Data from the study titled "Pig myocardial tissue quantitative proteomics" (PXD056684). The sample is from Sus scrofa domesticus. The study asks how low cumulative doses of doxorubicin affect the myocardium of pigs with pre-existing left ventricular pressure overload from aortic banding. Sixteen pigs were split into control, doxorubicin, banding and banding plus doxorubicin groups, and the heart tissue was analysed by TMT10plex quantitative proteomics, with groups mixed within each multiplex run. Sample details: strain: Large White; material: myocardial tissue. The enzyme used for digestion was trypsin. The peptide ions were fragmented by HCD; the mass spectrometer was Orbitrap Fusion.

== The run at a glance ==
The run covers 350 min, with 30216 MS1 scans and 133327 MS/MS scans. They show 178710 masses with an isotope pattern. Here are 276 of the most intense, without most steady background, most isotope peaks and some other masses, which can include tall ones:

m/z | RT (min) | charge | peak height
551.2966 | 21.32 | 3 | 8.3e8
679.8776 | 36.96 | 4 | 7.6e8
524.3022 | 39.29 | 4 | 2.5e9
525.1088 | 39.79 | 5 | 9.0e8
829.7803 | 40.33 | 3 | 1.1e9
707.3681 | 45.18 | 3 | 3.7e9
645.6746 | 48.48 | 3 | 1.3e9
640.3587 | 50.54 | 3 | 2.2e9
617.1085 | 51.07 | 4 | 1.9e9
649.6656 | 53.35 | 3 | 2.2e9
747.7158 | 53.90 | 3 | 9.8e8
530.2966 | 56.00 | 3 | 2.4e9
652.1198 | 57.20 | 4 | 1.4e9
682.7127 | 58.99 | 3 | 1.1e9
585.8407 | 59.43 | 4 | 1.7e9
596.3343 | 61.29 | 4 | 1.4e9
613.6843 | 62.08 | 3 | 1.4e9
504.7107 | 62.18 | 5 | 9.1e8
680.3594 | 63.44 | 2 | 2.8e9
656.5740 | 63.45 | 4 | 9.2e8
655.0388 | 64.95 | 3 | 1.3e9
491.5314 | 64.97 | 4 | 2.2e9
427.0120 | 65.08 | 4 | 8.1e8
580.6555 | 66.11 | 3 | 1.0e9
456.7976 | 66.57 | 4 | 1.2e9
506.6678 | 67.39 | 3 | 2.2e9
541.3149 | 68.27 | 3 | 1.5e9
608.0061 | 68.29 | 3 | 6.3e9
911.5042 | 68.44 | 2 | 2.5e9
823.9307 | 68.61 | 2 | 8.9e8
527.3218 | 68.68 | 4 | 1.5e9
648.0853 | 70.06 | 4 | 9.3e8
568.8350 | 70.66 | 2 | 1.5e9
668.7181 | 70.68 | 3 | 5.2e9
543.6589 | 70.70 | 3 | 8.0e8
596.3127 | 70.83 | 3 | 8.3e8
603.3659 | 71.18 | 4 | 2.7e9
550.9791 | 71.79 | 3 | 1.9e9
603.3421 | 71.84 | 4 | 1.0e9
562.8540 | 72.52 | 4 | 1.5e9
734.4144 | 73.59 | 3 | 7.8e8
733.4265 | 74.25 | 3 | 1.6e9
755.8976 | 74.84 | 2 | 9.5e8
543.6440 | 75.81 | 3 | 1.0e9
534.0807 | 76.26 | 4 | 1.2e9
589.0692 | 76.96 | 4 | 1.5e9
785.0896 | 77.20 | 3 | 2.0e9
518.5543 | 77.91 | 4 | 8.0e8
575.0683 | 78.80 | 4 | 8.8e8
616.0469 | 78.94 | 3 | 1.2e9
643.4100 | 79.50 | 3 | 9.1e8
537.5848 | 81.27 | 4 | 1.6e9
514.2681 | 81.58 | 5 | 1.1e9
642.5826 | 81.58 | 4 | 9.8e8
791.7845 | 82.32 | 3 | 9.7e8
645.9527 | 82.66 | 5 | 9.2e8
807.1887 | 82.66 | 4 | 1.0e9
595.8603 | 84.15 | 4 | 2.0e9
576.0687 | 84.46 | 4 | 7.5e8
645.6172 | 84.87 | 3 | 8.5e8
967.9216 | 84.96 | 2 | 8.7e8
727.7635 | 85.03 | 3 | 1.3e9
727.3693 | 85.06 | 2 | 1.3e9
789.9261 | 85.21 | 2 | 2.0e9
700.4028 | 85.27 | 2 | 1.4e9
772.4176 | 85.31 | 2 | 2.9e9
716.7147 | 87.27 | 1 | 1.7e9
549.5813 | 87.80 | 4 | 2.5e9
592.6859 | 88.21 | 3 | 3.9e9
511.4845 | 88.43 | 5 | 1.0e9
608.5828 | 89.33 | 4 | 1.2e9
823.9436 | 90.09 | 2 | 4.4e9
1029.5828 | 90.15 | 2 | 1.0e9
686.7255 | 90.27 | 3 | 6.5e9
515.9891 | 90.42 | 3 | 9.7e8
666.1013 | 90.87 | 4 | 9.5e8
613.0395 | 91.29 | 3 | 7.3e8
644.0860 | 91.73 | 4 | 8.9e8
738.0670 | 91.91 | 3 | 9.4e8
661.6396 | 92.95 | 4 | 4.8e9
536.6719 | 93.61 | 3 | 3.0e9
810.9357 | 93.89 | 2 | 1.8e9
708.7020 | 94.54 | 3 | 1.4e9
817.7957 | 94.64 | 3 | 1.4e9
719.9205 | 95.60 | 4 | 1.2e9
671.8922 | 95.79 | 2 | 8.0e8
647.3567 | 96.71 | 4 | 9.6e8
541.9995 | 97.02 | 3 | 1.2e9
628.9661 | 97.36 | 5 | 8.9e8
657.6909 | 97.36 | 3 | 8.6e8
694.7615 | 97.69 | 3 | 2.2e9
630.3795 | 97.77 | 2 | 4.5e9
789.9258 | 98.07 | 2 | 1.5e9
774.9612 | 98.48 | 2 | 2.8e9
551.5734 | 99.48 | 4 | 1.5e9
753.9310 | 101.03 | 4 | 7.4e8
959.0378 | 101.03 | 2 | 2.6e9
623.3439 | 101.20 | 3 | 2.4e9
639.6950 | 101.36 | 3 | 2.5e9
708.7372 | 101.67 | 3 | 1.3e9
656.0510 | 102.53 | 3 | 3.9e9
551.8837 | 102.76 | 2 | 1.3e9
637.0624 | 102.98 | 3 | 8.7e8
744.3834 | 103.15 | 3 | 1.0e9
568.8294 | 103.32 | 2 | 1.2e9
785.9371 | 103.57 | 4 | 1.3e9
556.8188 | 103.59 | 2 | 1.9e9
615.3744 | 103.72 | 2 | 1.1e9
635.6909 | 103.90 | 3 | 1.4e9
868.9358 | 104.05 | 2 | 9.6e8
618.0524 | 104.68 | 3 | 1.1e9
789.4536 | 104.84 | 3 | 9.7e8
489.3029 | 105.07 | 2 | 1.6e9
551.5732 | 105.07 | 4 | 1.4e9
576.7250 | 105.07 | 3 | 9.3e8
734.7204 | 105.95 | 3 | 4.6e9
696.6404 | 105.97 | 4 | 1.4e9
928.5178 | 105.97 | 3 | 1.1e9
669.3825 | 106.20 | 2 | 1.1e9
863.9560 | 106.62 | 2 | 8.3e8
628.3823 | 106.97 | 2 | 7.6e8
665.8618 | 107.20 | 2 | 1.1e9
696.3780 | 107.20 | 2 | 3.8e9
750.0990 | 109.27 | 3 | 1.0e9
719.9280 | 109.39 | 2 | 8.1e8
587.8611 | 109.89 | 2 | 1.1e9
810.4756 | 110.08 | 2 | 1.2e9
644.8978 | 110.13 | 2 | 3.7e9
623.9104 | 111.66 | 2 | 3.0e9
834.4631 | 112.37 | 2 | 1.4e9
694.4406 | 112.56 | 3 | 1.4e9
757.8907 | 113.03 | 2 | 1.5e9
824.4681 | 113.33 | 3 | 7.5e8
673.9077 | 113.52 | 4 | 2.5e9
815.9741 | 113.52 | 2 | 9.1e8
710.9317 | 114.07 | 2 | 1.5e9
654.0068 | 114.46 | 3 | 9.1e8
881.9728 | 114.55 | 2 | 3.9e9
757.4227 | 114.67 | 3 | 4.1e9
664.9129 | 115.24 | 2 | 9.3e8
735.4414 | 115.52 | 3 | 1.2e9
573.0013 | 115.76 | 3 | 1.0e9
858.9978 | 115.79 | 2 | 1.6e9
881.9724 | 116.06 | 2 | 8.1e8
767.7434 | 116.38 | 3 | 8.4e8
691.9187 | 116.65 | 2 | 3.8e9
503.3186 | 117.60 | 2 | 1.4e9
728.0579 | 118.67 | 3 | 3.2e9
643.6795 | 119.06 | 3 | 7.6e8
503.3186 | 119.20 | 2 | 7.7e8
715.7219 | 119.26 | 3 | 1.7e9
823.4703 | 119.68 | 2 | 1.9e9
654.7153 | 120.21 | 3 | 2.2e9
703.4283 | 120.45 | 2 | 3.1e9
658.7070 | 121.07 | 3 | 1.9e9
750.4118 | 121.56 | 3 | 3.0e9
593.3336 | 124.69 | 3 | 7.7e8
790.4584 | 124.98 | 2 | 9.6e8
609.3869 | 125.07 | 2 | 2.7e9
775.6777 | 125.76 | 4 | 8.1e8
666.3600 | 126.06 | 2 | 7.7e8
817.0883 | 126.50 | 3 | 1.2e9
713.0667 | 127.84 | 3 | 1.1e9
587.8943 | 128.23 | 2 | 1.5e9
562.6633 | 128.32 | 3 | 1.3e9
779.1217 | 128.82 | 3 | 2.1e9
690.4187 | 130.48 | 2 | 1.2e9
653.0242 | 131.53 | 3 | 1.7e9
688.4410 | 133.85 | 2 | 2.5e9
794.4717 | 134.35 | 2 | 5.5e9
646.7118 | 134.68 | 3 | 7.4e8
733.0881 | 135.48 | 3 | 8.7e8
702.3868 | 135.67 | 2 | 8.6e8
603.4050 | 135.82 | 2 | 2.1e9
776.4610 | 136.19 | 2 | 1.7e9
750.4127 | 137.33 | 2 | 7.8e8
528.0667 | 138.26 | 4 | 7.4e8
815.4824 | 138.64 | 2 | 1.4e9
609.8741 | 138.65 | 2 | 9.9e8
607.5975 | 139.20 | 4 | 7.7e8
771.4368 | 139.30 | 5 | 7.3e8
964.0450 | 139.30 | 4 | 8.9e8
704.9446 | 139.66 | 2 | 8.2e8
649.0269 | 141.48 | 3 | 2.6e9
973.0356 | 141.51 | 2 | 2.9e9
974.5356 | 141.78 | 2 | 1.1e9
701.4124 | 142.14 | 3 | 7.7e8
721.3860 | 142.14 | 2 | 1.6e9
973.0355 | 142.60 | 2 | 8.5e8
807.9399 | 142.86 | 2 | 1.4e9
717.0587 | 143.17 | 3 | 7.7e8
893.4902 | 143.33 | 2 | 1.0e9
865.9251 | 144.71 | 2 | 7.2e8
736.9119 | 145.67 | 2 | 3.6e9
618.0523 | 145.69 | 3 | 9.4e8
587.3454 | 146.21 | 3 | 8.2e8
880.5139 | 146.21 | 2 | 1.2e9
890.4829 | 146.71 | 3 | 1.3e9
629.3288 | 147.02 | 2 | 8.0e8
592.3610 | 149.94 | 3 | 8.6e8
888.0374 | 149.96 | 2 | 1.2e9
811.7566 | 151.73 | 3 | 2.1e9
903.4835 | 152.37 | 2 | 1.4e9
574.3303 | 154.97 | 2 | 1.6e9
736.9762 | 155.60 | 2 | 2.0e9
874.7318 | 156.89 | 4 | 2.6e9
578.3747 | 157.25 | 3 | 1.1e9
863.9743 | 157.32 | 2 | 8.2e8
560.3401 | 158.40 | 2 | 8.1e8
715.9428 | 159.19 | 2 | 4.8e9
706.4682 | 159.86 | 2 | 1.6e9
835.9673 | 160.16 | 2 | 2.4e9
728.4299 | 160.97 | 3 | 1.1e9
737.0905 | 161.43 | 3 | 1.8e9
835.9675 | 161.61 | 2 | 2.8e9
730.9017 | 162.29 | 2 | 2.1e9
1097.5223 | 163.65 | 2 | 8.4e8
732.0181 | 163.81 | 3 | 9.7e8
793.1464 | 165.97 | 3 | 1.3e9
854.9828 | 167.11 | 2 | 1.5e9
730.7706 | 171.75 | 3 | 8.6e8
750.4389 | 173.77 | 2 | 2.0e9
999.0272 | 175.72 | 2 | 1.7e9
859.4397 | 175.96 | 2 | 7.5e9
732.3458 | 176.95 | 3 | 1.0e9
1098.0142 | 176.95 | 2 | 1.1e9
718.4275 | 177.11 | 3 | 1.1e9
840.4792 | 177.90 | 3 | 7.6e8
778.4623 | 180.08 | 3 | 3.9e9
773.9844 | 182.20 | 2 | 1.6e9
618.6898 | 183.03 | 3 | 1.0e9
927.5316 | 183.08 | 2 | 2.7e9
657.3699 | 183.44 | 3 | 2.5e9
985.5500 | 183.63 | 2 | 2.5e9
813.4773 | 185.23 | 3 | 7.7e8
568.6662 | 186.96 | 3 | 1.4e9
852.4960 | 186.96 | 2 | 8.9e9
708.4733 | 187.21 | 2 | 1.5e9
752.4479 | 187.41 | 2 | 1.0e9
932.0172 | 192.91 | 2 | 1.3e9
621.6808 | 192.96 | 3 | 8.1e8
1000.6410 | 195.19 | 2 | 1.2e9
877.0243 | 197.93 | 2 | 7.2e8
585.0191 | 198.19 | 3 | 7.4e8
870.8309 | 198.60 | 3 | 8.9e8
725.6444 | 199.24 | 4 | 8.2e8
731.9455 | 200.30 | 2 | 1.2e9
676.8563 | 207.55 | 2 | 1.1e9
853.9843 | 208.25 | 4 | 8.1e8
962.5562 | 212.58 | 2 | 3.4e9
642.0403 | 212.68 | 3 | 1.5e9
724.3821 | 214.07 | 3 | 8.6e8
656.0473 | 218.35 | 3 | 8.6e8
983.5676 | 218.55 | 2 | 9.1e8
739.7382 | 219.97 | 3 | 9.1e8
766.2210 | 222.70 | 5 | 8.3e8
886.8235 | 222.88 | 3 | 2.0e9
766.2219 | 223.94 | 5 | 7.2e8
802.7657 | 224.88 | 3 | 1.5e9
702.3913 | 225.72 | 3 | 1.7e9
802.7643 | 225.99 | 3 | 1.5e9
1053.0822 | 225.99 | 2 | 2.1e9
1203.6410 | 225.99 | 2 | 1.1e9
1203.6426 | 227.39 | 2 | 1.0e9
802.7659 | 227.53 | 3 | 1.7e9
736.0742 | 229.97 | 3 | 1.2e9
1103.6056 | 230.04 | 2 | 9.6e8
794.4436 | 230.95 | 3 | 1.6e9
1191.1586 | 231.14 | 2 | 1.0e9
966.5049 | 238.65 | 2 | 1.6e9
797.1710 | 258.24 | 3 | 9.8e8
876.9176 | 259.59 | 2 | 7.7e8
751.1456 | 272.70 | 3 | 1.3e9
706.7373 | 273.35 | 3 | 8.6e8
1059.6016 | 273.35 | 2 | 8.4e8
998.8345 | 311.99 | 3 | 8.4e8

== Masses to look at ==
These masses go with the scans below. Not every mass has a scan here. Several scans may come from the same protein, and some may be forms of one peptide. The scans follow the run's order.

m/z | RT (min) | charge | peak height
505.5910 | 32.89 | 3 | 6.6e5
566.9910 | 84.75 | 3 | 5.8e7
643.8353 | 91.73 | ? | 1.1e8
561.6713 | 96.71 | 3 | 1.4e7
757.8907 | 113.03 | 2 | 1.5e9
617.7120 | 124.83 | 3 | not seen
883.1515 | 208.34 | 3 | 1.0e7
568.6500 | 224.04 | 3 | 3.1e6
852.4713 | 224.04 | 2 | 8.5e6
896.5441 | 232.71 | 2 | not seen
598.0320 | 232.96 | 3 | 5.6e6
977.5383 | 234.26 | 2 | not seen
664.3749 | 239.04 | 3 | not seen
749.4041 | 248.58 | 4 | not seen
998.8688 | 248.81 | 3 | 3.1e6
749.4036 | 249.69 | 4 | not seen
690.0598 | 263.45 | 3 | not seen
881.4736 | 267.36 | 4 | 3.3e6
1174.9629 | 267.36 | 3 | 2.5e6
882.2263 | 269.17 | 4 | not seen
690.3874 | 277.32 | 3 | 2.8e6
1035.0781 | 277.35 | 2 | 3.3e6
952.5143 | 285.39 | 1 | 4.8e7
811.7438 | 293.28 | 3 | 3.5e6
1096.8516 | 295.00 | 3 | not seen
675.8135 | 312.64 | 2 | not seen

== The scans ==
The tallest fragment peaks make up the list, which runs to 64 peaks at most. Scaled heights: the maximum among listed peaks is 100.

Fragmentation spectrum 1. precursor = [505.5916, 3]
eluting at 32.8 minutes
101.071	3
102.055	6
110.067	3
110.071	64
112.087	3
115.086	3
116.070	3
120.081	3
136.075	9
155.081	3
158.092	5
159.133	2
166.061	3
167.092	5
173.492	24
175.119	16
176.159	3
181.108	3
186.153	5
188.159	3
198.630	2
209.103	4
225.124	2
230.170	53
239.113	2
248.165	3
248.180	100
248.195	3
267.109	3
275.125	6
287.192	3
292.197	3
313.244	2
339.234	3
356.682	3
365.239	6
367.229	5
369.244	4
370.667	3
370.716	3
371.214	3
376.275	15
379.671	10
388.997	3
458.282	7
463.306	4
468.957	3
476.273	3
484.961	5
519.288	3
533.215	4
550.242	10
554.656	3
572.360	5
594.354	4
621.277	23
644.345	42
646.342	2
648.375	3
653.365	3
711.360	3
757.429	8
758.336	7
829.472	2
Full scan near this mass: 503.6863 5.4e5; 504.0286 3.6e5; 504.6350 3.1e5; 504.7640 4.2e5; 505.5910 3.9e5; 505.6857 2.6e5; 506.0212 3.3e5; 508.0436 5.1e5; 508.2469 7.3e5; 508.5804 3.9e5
Fragment assignments: 175.12 -> y1+ +R | 550.24 -> y4+ +NTC[Carbamidomethyl] | 621.28 -> y5+ +A | 758.34 -> y6+ +H | 379.67 -> y6++ | 458.28 -> b2+ +[TMT6plex]-LD | 644.35 -> b4+ +AD | 757.43 -> b5+ +I | 158.09 -> y1-NH3+ | 533.22 -> y4-NH3+ | 267.11 -> y4-NH3++ | 370.67 -> y6-H2O++ | 110.07 -> H immonium | 112.09 -> R-NH3 immonium | 230.17 -> intact tag
Proposed peptide: [TMT6plex]-LDADIHANTC[Carbamidomethyl]R
Estimated confidence: 0.99
Protein: Selenocysteine-specific elongation factor (EEFSEC, A0A8D0UC11)

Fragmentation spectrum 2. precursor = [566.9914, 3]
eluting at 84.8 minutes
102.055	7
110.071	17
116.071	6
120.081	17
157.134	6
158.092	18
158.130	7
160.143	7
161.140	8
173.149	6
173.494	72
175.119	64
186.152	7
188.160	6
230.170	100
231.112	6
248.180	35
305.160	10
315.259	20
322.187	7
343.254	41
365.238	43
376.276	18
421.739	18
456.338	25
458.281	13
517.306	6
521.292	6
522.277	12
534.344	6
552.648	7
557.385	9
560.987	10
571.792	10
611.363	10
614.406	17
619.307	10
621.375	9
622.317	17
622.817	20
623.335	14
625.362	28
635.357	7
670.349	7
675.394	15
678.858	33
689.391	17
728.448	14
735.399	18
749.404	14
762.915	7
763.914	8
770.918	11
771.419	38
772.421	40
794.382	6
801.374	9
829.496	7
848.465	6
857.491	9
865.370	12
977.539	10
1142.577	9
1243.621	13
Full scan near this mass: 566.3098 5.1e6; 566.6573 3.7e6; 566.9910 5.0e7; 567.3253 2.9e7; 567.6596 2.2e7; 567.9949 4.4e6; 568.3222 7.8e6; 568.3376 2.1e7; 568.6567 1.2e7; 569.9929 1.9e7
Fragment assignments: 175.12 -> y1+ +R | 322.19 -> y2+ +F | 1243.62 -> y10+ | 622.32 -> y10++ | 678.86 -> y11++ +L | 343.25 -> b1+ +[TMT6plex]-L | 456.34 -> b2+ +L | 158.09 -> y1-NH3+ | 305.16 -> y2-NH3+ | 670.35 -> y11-NH3++ | 315.26 -> a1+ | 560.99 -> precursor-H2O+++ | 102.06 -> E immonium | 120.08 -> F immonium | 230.17 -> intact tag | 622.82 -> y10++ 13C
Proposed peptide: [TMT6plex]-LLLETVYTSQFR
Estimated confidence: 0.35
Alternatives: other (0.65)
Protein: V-set and transmembrane domain-containing protein 4 (A0A8D1X217), if the peptide is right

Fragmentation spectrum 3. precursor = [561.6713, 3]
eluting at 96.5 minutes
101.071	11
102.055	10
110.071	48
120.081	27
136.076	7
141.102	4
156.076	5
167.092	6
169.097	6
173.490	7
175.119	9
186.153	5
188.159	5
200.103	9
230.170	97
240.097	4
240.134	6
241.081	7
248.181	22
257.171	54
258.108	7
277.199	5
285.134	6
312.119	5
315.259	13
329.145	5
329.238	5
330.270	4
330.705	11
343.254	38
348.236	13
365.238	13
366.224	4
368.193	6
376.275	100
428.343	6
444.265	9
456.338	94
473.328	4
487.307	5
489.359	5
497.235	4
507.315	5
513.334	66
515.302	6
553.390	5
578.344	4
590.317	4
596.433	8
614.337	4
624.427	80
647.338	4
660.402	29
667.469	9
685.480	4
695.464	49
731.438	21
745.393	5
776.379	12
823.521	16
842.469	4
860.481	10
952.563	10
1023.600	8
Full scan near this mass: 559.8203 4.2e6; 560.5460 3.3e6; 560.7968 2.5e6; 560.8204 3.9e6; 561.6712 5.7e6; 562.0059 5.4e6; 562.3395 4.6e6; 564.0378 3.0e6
Fragment assignments: 376.28 -> y1+ +K[TMT6plex] | 513.33 -> y2+ +H | 257.17 -> y2++ | 660.40 -> y3+ +F | 330.71 -> y3++ | 731.44 -> y4+ +A | 366.22 -> y4++ | 860.48 -> y5+ +E | 614.34 -> y9++ | 343.25 -> b1+ +[TMT6plex]-I | 456.34 -> b2+ +I | 553.39 -> b3+ +P | 624.43 -> b4+ +A | 695.46 -> b5+ +A | 823.52 -> b6+ +Q | 952.56 -> b7+ +E | 1023.60 -> b8+ +A | 842.47 -> y5-H2O+ | 315.26 -> a1+ | 428.34 -> a2+ | 596.43 -> a4+ | 667.47 -> a5+ | 141.10 -> int(PA-CO) | 169.10 -> int(PA) | 200.10 -> int(AQ) | 240.10 -> int(QE-H2O) | 240.13 -> int(PAA) | 258.11 -> int(QE) | 285.13 -> int(FH) | 329.15 -> int(AQE) | 368.19 -> int(PAAQ) | 497.24 -> int(PAAQE) | 101.07 -> Q immonium | 102.06 -> E immonium | 110.07 -> H immonium | 120.08 -> F immonium | 230.17 -> intact tag
Proposed peptide: [TMT6plex]-IIPAAQEAFHK[TMT6plex]
Estimated confidence: 0.99
Protein: Haloacid dehalogenase-like hydrolase domain-containing 5 (HDHD5, A0A8D1LKV1)

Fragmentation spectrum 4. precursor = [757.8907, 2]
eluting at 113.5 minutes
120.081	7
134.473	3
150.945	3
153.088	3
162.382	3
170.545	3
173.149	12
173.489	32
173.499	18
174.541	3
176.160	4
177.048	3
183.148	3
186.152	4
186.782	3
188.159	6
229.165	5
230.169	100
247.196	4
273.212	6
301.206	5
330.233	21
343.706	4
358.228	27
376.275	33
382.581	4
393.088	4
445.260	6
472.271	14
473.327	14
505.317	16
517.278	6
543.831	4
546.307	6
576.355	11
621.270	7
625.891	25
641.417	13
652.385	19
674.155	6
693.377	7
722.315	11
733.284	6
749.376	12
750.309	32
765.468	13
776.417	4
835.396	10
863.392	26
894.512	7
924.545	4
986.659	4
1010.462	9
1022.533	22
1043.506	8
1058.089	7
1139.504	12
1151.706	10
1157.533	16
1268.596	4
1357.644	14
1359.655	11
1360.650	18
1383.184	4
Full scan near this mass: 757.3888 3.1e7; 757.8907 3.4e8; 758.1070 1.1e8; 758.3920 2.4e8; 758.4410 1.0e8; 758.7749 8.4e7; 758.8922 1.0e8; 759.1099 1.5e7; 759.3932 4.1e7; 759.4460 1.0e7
Fragment assignments: 376.28 -> y1+ +K[TMT6plex] | 505.32 -> y2+ +E | 652.39 -> y3+ +F | 301.21 -> b1+ +[TMT6plex]-A | 517.28 -> b3+ +SE | 863.39 -> b6+ +D[Carbamidomethyl]SS | 1010.46 -> b7+ +F | 1139.50 -> b8+ +E | 273.21 -> a1+ | 835.40 -> a6+ | 749.38 -> precursor-NH3++ | 120.08 -> F immonium | 230.17 -> intact tag
Proposed peptide: [TMT6plex]-ASED[Carbamidomethyl]SSFEK[TMT6plex]
Estimated confidence: 0.40
Alternatives: [TMT6plex]-ASE[Carbamidomethyl]DSSFEK[TMT6plex] (0.05); other (0.55)
Protein: V-set and transmembrane domain-containing protein 4 (A0A8D1X217), if the peptide is right

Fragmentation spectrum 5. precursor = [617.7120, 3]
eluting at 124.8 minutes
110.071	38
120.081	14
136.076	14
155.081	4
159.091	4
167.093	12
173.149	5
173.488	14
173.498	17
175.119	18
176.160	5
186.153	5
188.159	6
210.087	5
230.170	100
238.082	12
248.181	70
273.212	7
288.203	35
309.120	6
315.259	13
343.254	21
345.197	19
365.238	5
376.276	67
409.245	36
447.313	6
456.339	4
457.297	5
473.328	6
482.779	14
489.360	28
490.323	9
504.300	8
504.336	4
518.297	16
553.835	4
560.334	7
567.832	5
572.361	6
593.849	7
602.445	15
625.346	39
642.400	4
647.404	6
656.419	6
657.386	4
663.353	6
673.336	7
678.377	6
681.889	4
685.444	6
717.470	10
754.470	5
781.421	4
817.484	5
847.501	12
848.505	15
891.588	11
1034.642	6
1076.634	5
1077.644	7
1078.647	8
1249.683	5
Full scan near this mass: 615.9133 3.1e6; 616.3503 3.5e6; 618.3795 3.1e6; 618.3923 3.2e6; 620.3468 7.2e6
Fragment assignments: 376.28 -> y1+ +K[TMT6plex] | 489.36 -> y2+ +I | 602.45 -> y3+ +I | 717.47 -> y4+ +D | 1034.64 -> y7+ +FAV | 345.20 -> b1+ +[TMT6plex]-D | 817.48 -> b3+ +K[TMT6plex]D | 409.25 -> b3++ | 482.78 -> b4++ +F | 518.30 -> b5++ +A | 567.83 -> b6++ +V | 1249.68 -> b7+ +D | 625.35 -> b7++ | 681.89 -> b8++ +I | 120.08 -> F immonium | 230.17 -> intact tag
Proposed peptide: [TMT6plex]-DK[TMT6plex]DFAVDIIK[TMT6plex]
Estimated confidence: 0.99
Protein: inorganic diphosphatase (PPA1, A0A8D1HDG6)

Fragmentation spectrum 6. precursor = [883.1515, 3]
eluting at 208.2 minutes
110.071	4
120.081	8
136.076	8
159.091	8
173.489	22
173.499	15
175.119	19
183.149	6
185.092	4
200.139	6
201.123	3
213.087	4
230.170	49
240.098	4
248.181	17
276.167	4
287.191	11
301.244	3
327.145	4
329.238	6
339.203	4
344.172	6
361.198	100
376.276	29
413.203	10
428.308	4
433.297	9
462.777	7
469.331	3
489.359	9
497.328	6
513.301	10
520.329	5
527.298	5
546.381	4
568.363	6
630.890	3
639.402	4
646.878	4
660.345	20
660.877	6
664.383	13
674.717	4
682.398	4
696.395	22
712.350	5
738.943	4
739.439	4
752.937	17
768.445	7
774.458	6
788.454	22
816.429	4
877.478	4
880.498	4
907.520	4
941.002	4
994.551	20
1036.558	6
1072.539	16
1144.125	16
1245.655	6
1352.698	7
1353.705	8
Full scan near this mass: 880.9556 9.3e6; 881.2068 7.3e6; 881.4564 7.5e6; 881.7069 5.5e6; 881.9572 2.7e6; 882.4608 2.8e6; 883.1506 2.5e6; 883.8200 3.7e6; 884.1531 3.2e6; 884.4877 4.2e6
Fragment assignments: 175.12 -> y1+ +R | 361.20 -> y2+ +W | 660.35 -> y5+ +LAD | 1072.54 -> y9+ | 287.19 -> b1+ +[TMT6plex]-G | 497.33 -> b3+ +PL | 568.36 -> b4+ +A | 639.40 -> b5+ +A | 768.45 -> b6+ +E | 462.78 -> b7++ +R | 527.30 -> b8++ +E | 660.88 -> b11++ +PGL | 696.40 -> b12++ +A | 752.94 -> b13++ +L | 788.45 -> b14++ +A | 880.50 -> b16++ +PS | 994.55 -> b18++ +LD | 1144.13 -> b21++ +LAD | 344.17 -> y2-NH3+ | 907.52 -> b7-NH3+ | 1036.56 -> b8-NH3+ | 469.33 -> a3+ | 877.48 -> precursor-NH3+++ | 185.09 -> int(PS) | 201.12 -> int(SL) | 339.20 -> int(PGLA) | 413.20 -> int(PSLD) | 159.09 -> W immonium | 230.17 -> intact tag
Proposed peptide: [TMT6plex]-GPLAAEREPGLALAPSLDLADWR
Estimated confidence: 0.99
Protein: Acyl-coenzyme A diphosphatase NUDT19 (A0A8D1BW42)

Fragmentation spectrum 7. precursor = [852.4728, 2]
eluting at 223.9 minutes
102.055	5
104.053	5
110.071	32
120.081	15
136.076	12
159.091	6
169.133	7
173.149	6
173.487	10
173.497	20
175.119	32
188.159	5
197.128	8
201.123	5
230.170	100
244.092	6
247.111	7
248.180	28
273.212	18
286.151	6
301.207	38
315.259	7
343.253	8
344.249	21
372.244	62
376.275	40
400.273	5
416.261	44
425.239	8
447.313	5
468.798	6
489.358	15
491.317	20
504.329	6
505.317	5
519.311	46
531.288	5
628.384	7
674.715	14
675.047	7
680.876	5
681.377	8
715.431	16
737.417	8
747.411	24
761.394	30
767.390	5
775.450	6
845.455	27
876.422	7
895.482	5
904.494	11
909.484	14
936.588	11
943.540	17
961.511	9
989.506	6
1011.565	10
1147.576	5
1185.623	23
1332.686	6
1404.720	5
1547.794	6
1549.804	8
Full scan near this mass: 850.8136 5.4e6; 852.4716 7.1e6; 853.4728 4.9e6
Fragment assignments: 175.12 -> y1+ +R | 416.26 -> y3+ +LQ | 531.29 -> y4+ +D | 761.39 -> y6+ +MV | 876.42 -> y7+ +D | 989.51 -> y8+ +L | 1185.62 -> y10+ +PV | 1332.69 -> y11+ +F | 301.21 -> b1+ +[TMT6plex]-A | 372.24 -> b2+ +A | 519.31 -> b3+ +F | 715.43 -> b5+ +PV | 943.54 -> b7+ +LD | 286.15 -> y2-NH3+ | 273.21 -> a1+ | 344.25 -> a2+ | 491.32 -> a3+ | 169.13 -> int(PV-CO) | 197.13 -> int(PV) | 425.24 -> int(PVLD) | 104.05 -> M immonium | 120.08 -> F immonium | 230.17 -> intact tag
Proposed peptide: [TMT6plex]-AAFPVLDMVDLQR
Estimated confidence: 0.99
Protein: Haloacid dehalogenase-like hydrolase domain-containing 5 (HDHD5, A0A8D1LKV1)

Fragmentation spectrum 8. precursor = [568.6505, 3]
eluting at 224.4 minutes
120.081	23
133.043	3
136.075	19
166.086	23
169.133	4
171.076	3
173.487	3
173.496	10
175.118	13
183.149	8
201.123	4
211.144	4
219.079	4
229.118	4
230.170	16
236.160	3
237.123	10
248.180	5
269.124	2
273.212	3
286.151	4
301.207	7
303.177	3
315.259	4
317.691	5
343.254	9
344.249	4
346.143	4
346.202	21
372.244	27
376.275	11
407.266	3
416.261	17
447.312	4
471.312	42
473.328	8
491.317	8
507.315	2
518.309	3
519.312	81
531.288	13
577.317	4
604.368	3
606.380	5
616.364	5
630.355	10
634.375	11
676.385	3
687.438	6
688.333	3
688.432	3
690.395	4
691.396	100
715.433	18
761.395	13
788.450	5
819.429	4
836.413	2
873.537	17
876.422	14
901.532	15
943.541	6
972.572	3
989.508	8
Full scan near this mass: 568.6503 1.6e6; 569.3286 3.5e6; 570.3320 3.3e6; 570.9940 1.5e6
The same neutral mass as scan 7, in a different charge state. Recurring here: that scan's b5+, b7+, y1+, y3+, y4+, y6+, y7+ and y8+.
Fragment assignments: 175.12 -> y1+ +R | 303.18 -> y2+ +Q | 416.26 -> y3+ +L | 531.29 -> y4+ +D | 630.36 -> y5+ +V | 761.40 -> y6+ +M | 876.42 -> y7+ +D | 989.51 -> y8+ +L | 301.21 -> b1+ +[TMT6plex]-A | 372.24 -> b2+ +A | 519.31 -> b3+ +F | 616.36 -> b4+ +P | 715.43 -> b5+ +V | 943.54 -> b7+ +LD | 286.15 -> y2-NH3+ | 273.21 -> a1+ | 344.25 -> a2+ | 491.32 -> a3+ | 687.44 -> a5+ | 346.14 -> int(DMV) | 120.08 -> F immonium | 230.17 -> intact tag
Proposed peptide: [TMT6plex]-AAFPVLDMVDLQR
Estimated confidence: 0.99
Protein: Haloacid dehalogenase-like hydrolase domain-containing 5 (HDHD5, A0A8D1LKV1)

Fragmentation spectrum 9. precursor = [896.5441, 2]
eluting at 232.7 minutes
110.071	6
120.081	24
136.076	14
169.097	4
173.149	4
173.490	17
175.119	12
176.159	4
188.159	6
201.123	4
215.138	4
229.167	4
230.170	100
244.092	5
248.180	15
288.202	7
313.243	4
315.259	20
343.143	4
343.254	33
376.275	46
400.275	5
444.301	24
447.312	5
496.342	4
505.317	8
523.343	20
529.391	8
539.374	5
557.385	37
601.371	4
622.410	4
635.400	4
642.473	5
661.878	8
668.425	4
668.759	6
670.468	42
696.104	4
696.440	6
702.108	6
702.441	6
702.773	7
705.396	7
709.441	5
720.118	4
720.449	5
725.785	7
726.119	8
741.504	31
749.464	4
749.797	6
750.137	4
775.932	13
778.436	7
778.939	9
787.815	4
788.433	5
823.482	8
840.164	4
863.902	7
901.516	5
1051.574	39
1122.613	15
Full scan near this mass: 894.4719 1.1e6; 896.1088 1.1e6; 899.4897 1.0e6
Fragment assignments: 376.28 -> y1+ +K[TMT6plex] | 523.34 -> y2+ +F | 622.41 -> y3+ +V | 709.44 -> y4+ +S | 823.48 -> y5+ +N | 1051.57 -> y7+ +PM | 1122.61 -> y8+ +A | 343.25 -> b1+ +[TMT6plex]-L | 444.30 -> b2+ +T | 557.39 -> b3+ +L | 670.47 -> b4+ +L | 741.50 -> b5+ +A | 539.37 -> b3-H2O+ | 315.26 -> a1+ | 529.39 -> a3+ | 642.47 -> a4+ | 169.10 -> int(AP) | 215.14 -> int(TL) | 343.14 -> int(PMN) | 120.08 -> F immonium | 230.17 -> intact tag
Proposed peptide: [TMT6plex]-LTLLAPMNSVFK[TMT6plex]
Estimated confidence: 0.99
Protein: Transforming growth factor-beta-induced protein ig-h3 (TGFBI, O11780)

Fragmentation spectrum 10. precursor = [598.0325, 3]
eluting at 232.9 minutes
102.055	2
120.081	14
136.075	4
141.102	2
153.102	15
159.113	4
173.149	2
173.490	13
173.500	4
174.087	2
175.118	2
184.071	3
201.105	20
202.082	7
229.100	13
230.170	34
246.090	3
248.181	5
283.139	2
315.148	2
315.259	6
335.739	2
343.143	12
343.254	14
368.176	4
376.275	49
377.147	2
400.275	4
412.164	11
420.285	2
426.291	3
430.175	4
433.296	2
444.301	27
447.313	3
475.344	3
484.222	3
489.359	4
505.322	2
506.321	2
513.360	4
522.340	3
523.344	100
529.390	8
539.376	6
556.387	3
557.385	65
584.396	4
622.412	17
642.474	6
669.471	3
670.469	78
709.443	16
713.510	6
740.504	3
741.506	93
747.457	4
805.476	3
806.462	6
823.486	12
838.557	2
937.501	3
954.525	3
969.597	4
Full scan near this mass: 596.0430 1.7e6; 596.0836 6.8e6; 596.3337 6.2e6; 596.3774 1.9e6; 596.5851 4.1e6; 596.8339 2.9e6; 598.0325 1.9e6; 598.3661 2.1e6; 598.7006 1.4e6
Same neutral mass as scan 9, at another charge and at about the same time. Recurring here: that scan's b3+, b4+, b5+, y1+, y2+, y3+, y4+ and y5+.
Fragment assignments: 376.28 -> y1+ +K[TMT6plex] | 523.34 -> y2+ +F | 622.41 -> y3+ +V | 709.44 -> y4+ +S | 823.49 -> y5+ +N | 954.53 -> y6+ +M | 343.25 -> b1+ +[TMT6plex]-L | 444.30 -> b2+ +T | 557.39 -> b3+ +L | 670.47 -> b4+ +L | 741.51 -> b5+ +A | 838.56 -> b6+ +P | 969.60 -> b7+ +M | 506.32 -> y2-NH3+ | 805.48 -> y5-H2O+ | 806.46 -> y5-NH3+ | 937.50 -> y6-NH3+ | 426.29 -> b2-H2O+ | 539.38 -> b3-H2O+ | 315.26 -> a1+ | 529.39 -> a3+ | 642.47 -> a4+ | 713.51 -> a5+ | 174.09 -> int(NS-CO) | 184.07 -> int(NS-H2O) | 201.11 -> int(PM-CO) | 202.08 -> int(NS) | 229.10 -> int(PM) | 246.09 -> int(MN) | 343.14 -> int(PMN) | 430.18 -> int(PMNS) | 120.08 -> F immonium | 230.17 -> intact tag
Proposed peptide: [TMT6plex]-LTLLAPMNSVFK[TMT6plex]
Estimated confidence: 0.99
Protein: Transforming growth factor-beta-induced protein ig-h3 (TGFBI, O11780)

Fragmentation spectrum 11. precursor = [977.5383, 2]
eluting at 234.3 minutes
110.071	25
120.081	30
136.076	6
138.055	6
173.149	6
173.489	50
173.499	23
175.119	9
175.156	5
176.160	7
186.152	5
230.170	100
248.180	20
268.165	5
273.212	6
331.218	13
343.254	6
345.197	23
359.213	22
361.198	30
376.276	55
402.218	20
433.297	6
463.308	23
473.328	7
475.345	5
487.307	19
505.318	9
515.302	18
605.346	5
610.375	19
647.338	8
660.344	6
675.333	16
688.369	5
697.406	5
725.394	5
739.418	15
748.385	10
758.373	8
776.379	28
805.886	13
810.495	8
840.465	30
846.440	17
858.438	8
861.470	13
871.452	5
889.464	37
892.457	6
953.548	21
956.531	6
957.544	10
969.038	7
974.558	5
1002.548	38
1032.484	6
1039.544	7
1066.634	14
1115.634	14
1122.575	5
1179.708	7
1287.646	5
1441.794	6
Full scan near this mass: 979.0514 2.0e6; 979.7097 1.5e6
Fragment assignments: 175.12 -> y1+ +R | 361.20 -> y2+ +W | 660.34 -> y5+ +LAD | 359.21 -> b1+ +[TMT6plex]-E | 697.41 -> b5+ | 810.50 -> b6+ +L | 331.22 -> a1+ | 230.17 -> intact tag
Proposed peptide: [TMT6plex]-EPGLALAPSLDLADWR as its M+1 isotope
Estimated confidence: 0.65
Alternatives: other (0.35)
Protein: Acyl-coenzyme A diphosphatase NUDT19 (A0A8D1BW42), if the peptide is right

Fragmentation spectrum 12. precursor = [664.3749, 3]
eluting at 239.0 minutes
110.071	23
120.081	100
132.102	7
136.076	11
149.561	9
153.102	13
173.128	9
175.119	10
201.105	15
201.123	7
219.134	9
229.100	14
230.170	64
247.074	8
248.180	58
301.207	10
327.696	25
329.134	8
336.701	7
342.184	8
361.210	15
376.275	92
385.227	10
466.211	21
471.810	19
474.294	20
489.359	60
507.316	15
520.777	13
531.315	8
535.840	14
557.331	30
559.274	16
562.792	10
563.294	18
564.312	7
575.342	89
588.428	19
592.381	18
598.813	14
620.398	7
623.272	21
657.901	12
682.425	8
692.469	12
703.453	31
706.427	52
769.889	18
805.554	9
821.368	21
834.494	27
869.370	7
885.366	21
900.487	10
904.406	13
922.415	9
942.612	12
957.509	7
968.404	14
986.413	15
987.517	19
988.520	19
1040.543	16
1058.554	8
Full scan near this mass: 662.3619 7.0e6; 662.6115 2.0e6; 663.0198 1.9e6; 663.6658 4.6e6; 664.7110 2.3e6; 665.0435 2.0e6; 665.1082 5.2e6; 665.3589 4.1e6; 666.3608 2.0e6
Fragment assignments: 376.28 -> y1+ +K[TMT6plex] | 489.36 -> y2+ +L | 588.43 -> y3+ +V | 703.45 -> y4+ +D | 834.49 -> y5+ +M | 361.21 -> b1+ +[TMT6plex]-M | 474.29 -> b2+ +L | 575.34 -> b3+ +T | 900.49 -> b6+ +PPM | 957.51 -> b7+ +G | 1058.55 -> b8+ +T | 557.33 -> b3-H2O+ | 1040.54 -> b8-H2O+ | 230.17 -> intact tag
Proposed peptide: [TMT6plex]-MLTPPMGTVMDVLK[TMT6plex]
Estimated confidence: 0.99
Protein: Transforming growth factor-beta-induced protein ig-h3 (TGFBI, O11780)

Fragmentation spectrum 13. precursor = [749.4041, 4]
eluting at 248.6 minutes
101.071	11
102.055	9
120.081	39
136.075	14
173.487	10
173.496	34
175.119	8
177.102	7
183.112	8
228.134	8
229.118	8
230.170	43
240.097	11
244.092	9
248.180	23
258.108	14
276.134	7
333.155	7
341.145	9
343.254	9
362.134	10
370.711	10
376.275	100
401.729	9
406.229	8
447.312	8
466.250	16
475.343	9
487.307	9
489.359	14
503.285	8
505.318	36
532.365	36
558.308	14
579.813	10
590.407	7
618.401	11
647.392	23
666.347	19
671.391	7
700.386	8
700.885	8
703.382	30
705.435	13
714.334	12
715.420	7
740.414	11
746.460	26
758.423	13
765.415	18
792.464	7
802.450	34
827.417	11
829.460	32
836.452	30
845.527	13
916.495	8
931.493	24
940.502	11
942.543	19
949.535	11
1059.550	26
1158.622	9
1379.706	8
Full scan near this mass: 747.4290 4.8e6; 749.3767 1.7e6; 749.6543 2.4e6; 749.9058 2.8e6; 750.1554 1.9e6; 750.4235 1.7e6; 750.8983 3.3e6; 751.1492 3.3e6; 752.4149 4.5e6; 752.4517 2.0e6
Fragment assignments: 175.12 -> y1+ +R | 714.33 -> y6+ | 827.42 -> y7+ +L | 940.50 -> y8+ +I | 1379.71 -> y12+ | 558.31 -> b3+ +[TMT6plex]-AQE | 671.39 -> b4+ +L | 758.42 -> b5+ +S | 829.46 -> b6+ +A | 942.54 -> b7+ +L | 740.41 -> b5-H2O+ | 101.07 -> Q immonium | 102.06 -> E immonium | 120.08 -> F immonium | 230.17 -> intact tag
Proposed peptide: [TMT6plex]-AQELSALLGFQVEPDQVILSHSPMR
Estimated confidence: 0.90
Protein: Haloacid dehalogenase-like hydrolase domain-containing 5 (HDHD5, A0A8D1LKV1)

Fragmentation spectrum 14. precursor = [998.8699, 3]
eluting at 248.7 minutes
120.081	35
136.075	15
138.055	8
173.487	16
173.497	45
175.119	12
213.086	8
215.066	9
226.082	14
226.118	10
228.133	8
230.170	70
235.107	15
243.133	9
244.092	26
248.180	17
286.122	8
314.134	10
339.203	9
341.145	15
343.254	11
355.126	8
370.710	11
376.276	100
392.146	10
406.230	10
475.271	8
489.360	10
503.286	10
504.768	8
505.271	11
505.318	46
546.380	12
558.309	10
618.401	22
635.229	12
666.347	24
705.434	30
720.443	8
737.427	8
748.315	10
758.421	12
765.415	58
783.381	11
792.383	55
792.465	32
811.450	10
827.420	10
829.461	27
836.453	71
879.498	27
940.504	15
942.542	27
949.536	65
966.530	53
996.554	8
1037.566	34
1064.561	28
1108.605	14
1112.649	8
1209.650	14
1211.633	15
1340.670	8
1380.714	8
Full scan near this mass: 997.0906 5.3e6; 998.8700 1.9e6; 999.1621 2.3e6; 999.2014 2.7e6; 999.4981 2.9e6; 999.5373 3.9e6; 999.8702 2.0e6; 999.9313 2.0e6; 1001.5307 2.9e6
The same neutral mass as scan 13, in a different charge state and at about the same time. Shared peaks include scan 13's b3+, b5+, b6+, b7+, y1+, y7+ and y8+.
Fragment assignments: 175.12 -> y1+ +R | 827.42 -> y7+ | 940.50 -> y8+ +I | 558.31 -> b3+ +[TMT6plex]-AQE | 758.42 -> b5+ +LS | 829.46 -> b6+ +A | 942.54 -> b7+ +L | 1112.65 -> b9+ +LG | 811.45 -> b6-H2O+ | 120.08 -> F immonium | 230.17 -> intact tag
Proposed peptide: [TMT6plex]-AQELSALLGFQVEPDQVILSHSPMR
Estimated confidence: 0.90
Protein: Haloacid dehalogenase-like hydrolase domain-containing 5 (HDHD5, A0A8D1LKV1)

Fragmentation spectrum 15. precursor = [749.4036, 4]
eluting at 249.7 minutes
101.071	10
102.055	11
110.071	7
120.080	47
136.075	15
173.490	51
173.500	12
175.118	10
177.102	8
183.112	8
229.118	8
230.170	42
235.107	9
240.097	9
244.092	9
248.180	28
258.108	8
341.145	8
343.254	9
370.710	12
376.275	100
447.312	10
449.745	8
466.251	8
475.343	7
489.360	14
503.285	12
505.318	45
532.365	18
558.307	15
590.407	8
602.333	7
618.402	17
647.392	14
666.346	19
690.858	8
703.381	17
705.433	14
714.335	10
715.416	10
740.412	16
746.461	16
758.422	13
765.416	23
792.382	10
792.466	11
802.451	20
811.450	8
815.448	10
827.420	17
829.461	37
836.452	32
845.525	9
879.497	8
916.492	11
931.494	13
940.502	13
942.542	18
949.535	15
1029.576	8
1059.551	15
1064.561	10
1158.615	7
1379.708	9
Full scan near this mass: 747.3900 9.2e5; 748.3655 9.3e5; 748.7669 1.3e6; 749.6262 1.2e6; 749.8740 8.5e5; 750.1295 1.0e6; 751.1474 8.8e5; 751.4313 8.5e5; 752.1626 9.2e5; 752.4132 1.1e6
Same precursor as scan 13. Shared peaks include scan 13's b5+, b6+, b7+, y1+, y6+, y7+, y8+ and y12+.
Fragment assignments: 175.12 -> y1+ +R | 714.34 -> y6+ | 827.42 -> y7+ +L | 940.50 -> y8+ +I | 1379.71 -> y12+ | 558.31 -> b3+ +[TMT6plex]-AQE | 758.42 -> b5+ +LS | 829.46 -> b6+ +A | 942.54 -> b7+ +L | 740.41 -> b5-H2O+ | 811.45 -> b6-H2O+ | 341.15 -> int(PDQ) | 101.07 -> Q immonium | 102.06 -> E immonium | 110.07 -> H immonium | 120.08 -> F immonium | 230.17 -> intact tag
Proposed peptide: [TMT6plex]-AQELSALLGFQVEPDQVILSHSPMR
Estimated confidence: 0.90
Protein: Haloacid dehalogenase-like hydrolase domain-containing 5 (HDHD5, A0A8D1LKV1)

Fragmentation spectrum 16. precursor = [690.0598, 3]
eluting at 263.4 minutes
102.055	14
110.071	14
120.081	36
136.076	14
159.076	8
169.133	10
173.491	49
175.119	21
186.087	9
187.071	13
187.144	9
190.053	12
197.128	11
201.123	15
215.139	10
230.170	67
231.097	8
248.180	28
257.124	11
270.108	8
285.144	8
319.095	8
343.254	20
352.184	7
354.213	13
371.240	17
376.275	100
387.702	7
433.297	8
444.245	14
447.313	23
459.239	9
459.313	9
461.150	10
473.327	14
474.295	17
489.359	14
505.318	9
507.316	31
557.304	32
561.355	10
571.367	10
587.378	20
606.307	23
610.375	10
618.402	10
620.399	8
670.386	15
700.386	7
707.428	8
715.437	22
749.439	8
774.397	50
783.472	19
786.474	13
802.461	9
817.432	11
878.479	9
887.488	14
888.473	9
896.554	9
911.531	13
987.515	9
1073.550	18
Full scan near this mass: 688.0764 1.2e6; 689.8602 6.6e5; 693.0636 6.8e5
Fragment assignments: 175.12 -> y1+ +R | 371.24 -> y3+ +PV | 557.30 -> y5+ +GE | 670.39 -> y6+ +L | 783.47 -> y7+ +L | 896.55 -> y8+ +L | 459.24 -> b2+ +[TMT6plex]-ND | 606.31 -> b3+ +F | 774.40 -> b5+ +PA | 887.49 -> b6+ +I | 1073.55 -> b8+ +EG | 354.21 -> y3-NH3+ | 102.06 -> E immonium | 120.08 -> F immonium | 230.17 -> intact tag
Proposed peptide: [TMT6plex]-NDFPAIEGVLLLGEPVR
Estimated confidence: 0.99
Protein: Haloacid dehalogenase-like hydrolase domain-containing 5 (HDHD5, A0A8D1LKV1)

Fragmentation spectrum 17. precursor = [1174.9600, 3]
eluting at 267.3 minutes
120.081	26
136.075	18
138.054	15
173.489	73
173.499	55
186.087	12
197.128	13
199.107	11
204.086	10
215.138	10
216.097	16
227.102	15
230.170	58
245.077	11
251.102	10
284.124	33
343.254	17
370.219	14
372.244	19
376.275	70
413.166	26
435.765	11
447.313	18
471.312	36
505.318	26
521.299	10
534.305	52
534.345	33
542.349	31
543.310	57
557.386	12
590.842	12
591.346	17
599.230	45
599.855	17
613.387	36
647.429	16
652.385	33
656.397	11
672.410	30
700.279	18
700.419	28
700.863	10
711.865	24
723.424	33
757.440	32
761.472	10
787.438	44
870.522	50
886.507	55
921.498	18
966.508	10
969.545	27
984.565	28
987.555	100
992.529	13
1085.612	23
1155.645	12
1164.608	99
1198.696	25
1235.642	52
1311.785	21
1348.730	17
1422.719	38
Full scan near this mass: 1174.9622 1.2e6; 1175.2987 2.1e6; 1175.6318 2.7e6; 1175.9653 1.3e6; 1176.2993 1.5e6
Fragment assignments: 376.28 -> y1+ +K[TMT6plex] | 505.32 -> y2+ +E | 652.39 -> y3+ +F | 723.42 -> y4+ +A | 966.51 -> y6+ +NE | 1164.61 -> y8+ +PT | 1235.64 -> y9+ +A | 1348.73 -> y10+ +L | 372.24 -> b2+ +[TMT6plex]-AA | 471.31 -> b3+ +V | 542.35 -> b4+ +A | 613.39 -> b5+ +A | 700.42 -> b6+ +S | 757.44 -> b7+ +G | 870.52 -> b8+ +L | 984.57 -> b9+ +N | 1085.61 -> b10+ +T | 1198.70 -> b11+ +L | 1311.79 -> b12+ +L | 216.10 -> int(ASG) | 120.08 -> F immonium | 136.08 -> Y immonium | 230.17 -> intact tag
Proposed peptide: [TMT6plex]-AAVAASGLNTLLEGDGQYTLLAPTNEAFEK[TMT6plex]
Estimated confidence: 0.99
Protein: a variant or close relative of Transforming growth factor-beta-induced protein ig-h3 (TGFBI, O11780)

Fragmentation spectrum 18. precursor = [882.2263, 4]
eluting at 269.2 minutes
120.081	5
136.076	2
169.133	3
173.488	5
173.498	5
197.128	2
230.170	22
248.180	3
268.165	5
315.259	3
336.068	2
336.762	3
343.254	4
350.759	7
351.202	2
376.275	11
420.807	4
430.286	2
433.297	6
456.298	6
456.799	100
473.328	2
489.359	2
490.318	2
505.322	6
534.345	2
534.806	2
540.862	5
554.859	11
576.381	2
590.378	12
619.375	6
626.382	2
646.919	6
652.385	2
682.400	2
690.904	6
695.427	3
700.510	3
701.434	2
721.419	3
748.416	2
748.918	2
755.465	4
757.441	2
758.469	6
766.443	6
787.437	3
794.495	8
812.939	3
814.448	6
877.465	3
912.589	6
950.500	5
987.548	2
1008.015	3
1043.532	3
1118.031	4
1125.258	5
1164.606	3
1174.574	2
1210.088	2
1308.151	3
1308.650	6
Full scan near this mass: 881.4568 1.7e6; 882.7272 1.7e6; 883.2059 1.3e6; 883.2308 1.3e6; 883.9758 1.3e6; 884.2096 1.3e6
Fragment assignments: 376.28 -> y1+ +K[TMT6plex] | 505.32 -> y2+ +E | 652.39 -> y3+ +F | 1164.61 -> y8+ | 757.44 -> b7+ | 682.40 -> b6-H2O+ | 120.08 -> F immonium | 136.08 -> Y immonium | 230.17 -> intact tag
Proposed peptide: [TMT6plex]-AAVAASGLNTLLEGDGQYTLLAPTNEAFEK[TMT6plex] as its M+3 isotope
Estimated confidence: 0.60
Alternatives: other (0.40)
Protein: a variant or close relative of Transforming growth factor-beta-induced protein ig-h3 (TGFBI, O11780), if the peptide is right

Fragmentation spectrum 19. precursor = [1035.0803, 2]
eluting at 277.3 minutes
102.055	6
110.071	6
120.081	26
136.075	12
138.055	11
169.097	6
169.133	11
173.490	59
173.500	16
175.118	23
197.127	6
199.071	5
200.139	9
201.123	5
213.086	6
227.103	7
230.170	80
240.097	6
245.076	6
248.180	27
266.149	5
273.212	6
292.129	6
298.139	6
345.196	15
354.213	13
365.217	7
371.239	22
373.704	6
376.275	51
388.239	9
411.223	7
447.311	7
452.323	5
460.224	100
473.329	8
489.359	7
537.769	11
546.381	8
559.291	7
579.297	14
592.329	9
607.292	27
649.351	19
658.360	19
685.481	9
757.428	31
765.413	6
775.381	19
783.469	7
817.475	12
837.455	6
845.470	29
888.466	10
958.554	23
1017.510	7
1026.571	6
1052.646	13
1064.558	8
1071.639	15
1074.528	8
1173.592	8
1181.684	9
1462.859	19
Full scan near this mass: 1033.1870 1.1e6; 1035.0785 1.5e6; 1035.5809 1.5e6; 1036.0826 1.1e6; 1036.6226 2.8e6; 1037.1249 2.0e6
Relative to scan 16, this peptide measures about 0.99 Da heavier. The peaks in common include that scan's y1+, y3+ and y7+. Moved by the same mass: that scan's b2+ to 460.22, b3+ to 607.29, b5+ to 775.38, b6+ to 888.47, b8+ to 1074.53.
Fragment assignments: 175.12 -> y1+ +R | 371.24 -> y3+ +PV | 783.47 -> y7+ | 1052.65 -> y10+ +GVL | 1181.68 -> y11+ +E | 1462.86 -> y14+ +PAI | 345.20 -> b1+ +[TMT6plex]-N[Deamidated] | 460.22 -> b2+ +D | 607.29 -> b3+ +F | 775.38 -> b5+ +PA | 888.47 -> b6+ +I | 1017.51 -> b7+ +E | 1074.53 -> b8+ +G | 1173.59 -> b9+ +V | 354.21 -> y3-NH3+ | 579.30 -> a3+ | 1026.57 -> precursor-NH3++ | 411.22 -> int(PAIE) | 102.06 -> E immonium | 120.08 -> F immonium | 230.17 -> intact tag
Proposed peptide: [TMT6plex]-N[Deamidated]DFPAIEGVLLLGEPVR
Estimated confidence: 0.99
Protein: Haloacid dehalogenase-like hydrolase domain-containing 5 (HDHD5, A0A8D1LKV1)

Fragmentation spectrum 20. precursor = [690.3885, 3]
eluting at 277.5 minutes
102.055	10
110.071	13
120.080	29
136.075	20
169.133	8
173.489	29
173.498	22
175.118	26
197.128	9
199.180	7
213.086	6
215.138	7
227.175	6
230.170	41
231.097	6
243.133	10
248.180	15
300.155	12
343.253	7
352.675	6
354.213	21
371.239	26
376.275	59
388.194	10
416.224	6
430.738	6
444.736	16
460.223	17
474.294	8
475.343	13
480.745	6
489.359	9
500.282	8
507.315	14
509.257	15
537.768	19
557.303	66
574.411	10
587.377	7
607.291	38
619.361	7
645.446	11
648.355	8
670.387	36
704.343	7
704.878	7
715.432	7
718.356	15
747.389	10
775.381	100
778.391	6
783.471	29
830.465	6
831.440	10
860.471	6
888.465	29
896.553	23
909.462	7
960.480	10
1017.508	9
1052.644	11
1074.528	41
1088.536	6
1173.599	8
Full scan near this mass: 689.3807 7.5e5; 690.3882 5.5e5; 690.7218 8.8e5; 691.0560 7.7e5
Same neutral mass as scan 19, in a different charge state and at about the same time. Shared peaks include scan 19's b6+, b7+, b8+, b9+, y1+, y3+, y7+ and y10+.
Fragment assignments: 175.12 -> y1+ +R | 371.24 -> y3+ +PV | 500.28 -> y4+ +E | 557.30 -> y5+ +G | 670.39 -> y6+ +L | 783.47 -> y7+ +L | 896.55 -> y8+ +L | 1052.64 -> y10+ +GV | 460.22 -> b2+ +[TMT6plex]-N[Deamidated]D | 607.29 -> b3+ +F | 704.34 -> b4+ +P | 775.38 -> b5+ +A | 888.47 -> b6+ +I | 1017.51 -> b7+ +E | 1074.53 -> b8+ +G | 1173.60 -> b9+ +V | 354.21 -> y3-NH3+ | 747.39 -> a5+ | 860.47 -> a6+ | 169.13 -> int(PV-CO) | 197.13 -> int(PV) | 199.18 -> int(LL-CO) | 215.14 -> int(IE-CO) | 227.18 -> int(LL) | 243.13 -> int(IE) | 300.16 -> int(IEG) | 102.06 -> E immonium | 120.08 -> F immonium | 230.17 -> intact tag
Proposed peptide: [TMT6plex]-N[Deamidated]DFPAIEGVLLLGEPVR
Estimated confidence: 0.98
Protein: Haloacid dehalogenase-like hydrolase domain-containing 5 (HDHD5, A0A8D1LKV1)

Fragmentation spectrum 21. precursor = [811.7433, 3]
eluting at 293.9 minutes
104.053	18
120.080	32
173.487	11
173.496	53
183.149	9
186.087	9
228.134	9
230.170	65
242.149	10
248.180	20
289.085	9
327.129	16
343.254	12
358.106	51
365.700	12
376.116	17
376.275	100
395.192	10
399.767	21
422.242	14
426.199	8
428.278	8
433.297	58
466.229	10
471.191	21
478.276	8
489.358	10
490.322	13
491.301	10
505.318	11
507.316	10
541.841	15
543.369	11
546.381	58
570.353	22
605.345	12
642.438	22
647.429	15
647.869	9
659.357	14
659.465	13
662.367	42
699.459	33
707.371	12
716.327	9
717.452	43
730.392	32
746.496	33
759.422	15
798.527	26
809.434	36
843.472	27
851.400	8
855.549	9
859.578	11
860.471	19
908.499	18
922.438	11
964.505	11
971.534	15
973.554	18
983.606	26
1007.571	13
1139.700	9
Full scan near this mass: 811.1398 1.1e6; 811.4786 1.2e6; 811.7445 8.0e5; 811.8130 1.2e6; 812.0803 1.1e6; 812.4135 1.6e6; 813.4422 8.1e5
Fragment assignments: no ion series assigned
Proposed peptide: not identified

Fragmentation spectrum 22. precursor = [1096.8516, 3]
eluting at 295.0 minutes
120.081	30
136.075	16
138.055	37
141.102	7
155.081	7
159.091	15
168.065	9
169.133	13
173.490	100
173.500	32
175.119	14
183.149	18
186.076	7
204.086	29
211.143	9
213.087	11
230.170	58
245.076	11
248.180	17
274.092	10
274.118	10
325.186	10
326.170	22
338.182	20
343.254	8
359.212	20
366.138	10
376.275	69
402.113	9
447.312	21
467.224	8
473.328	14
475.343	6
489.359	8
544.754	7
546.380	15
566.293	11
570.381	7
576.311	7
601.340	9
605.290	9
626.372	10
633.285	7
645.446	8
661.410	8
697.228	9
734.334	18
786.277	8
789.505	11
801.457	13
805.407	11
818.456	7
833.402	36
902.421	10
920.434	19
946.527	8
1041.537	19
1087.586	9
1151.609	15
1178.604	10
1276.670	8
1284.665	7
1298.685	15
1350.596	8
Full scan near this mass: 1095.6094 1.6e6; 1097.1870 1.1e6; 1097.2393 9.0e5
Fragment assignments: no ion series assigned
Proposed peptide: not identified

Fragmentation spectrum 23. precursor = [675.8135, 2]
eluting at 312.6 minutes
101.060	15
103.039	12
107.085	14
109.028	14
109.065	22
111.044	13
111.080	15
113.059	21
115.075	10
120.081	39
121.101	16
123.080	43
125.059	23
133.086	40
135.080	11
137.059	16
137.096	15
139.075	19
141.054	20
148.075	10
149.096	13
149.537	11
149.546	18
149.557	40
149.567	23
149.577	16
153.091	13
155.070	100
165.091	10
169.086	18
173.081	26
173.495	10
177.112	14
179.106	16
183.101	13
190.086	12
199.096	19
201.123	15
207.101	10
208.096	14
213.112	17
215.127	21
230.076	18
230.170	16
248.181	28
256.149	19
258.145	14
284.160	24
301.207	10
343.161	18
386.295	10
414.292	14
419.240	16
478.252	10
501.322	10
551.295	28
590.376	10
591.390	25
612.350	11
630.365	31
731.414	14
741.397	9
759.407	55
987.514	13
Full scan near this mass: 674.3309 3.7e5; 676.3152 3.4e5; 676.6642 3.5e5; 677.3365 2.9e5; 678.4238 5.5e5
Fragment assignments: no ion series assigned
Proposed peptide: no peptide assigned

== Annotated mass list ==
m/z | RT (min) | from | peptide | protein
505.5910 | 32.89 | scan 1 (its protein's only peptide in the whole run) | [TMT6plex]-LDADIHANTC[Carbamidomethyl]R | EEFSEC (rests on one peptide)
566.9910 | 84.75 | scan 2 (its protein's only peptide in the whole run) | [TMT6plex]-LLLETVYTSQFR (only a guess) | V-set and transmembrane domain-containing protein 4 (A0A8D1X217), if the peptide is right (rests on one peptide)
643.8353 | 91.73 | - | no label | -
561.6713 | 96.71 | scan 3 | [TMT6plex]-IIPAAQEAFHK[TMT6plex] | HDHD5
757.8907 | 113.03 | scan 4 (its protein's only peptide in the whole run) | [TMT6plex]-ASED[Carbamidomethyl]SSFEK[TMT6plex] (only a guess) | V-set and transmembrane domain-containing protein 4 (A0A8D1X217), if the peptide is right (rests on one peptide)
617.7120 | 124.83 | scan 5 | [TMT6plex]-DK[TMT6plex]DFAVDIIK[TMT6plex] | PPA1
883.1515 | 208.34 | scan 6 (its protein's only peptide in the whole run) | [TMT6plex]-GPLAAEREPGLALAPSLDLADWR | Acyl-coenzyme A diphosphatase NUDT19 (A0A8D1BW42) (rests on one peptide)
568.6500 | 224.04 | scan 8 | [TMT6plex]-AAFPVLDMVDLQR | HDHD5
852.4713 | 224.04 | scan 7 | [TMT6plex]-AAFPVLDMVDLQR | HDHD5
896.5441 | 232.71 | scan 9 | [TMT6plex]-LTLLAPMNSVFK[TMT6plex] | TGFBI
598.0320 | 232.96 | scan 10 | [TMT6plex]-LTLLAPMNSVFK[TMT6plex] | TGFBI
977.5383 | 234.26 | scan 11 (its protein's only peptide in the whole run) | [TMT6plex]-EPGLALAPSLDLADWR as its M+1 isotope (uncertain) | Acyl-coenzyme A diphosphatase NUDT19 (A0A8D1BW42), if the peptide is right (rests on one peptide)
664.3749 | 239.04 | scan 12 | [TMT6plex]-MLTPPMGTVMDVLK[TMT6plex] | TGFBI
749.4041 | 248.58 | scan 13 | [TMT6plex]-AQELSALLGFQVEPDQVILSHSPMR | HDHD5
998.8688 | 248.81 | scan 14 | [TMT6plex]-AQELSALLGFQVEPDQVILSHSPMR | HDHD5
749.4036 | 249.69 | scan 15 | [TMT6plex]-AQELSALLGFQVEPDQVILSHSPMR | HDHD5
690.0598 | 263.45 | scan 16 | [TMT6plex]-NDFPAIEGVLLLGEPVR | HDHD5
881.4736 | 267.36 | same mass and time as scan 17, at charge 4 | [TMT6plex]-AAVAASGLNTLLEGDGQYTLLAPTNEAFEK[TMT6plex] | a variant or close relative of TGFBI
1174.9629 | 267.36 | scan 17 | [TMT6plex]-AAVAASGLNTLLEGDGQYTLLAPTNEAFEK[TMT6plex] | a variant or close relative of TGFBI
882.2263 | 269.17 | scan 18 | [TMT6plex]-AAVAASGLNTLLEGDGQYTLLAPTNEAFEK[TMT6plex] as its M+3 isotope (uncertain) | a variant or close relative of TGFBI, if the peptide is right
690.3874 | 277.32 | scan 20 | [TMT6plex]-N[Deamidated]DFPAIEGVLLLGEPVR | HDHD5
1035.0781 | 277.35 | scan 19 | [TMT6plex]-N[Deamidated]DFPAIEGVLLLGEPVR | HDHD5
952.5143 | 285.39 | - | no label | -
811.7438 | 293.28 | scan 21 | no label | -
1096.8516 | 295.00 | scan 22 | no label | -
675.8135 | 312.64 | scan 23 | no label | -

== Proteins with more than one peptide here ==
- Scans 3, 7, 8, 13, 14, 15, 16, 19 and 20: 4 peptides of Haloacid dehalogenase-like hydrolase domain-containing 5 (HDHD5, A0A8D1LKV1). These scans cover residues 62-72, 99-123, 161-173 and 183-199 of its 420 residues.
- Scans 9, 10, 12 and 17: 3 peptides of Transforming growth factor-beta-induced protein ig-h3 (TGFBI, O11780) or of its close relatives. Scan 18 may belong here too.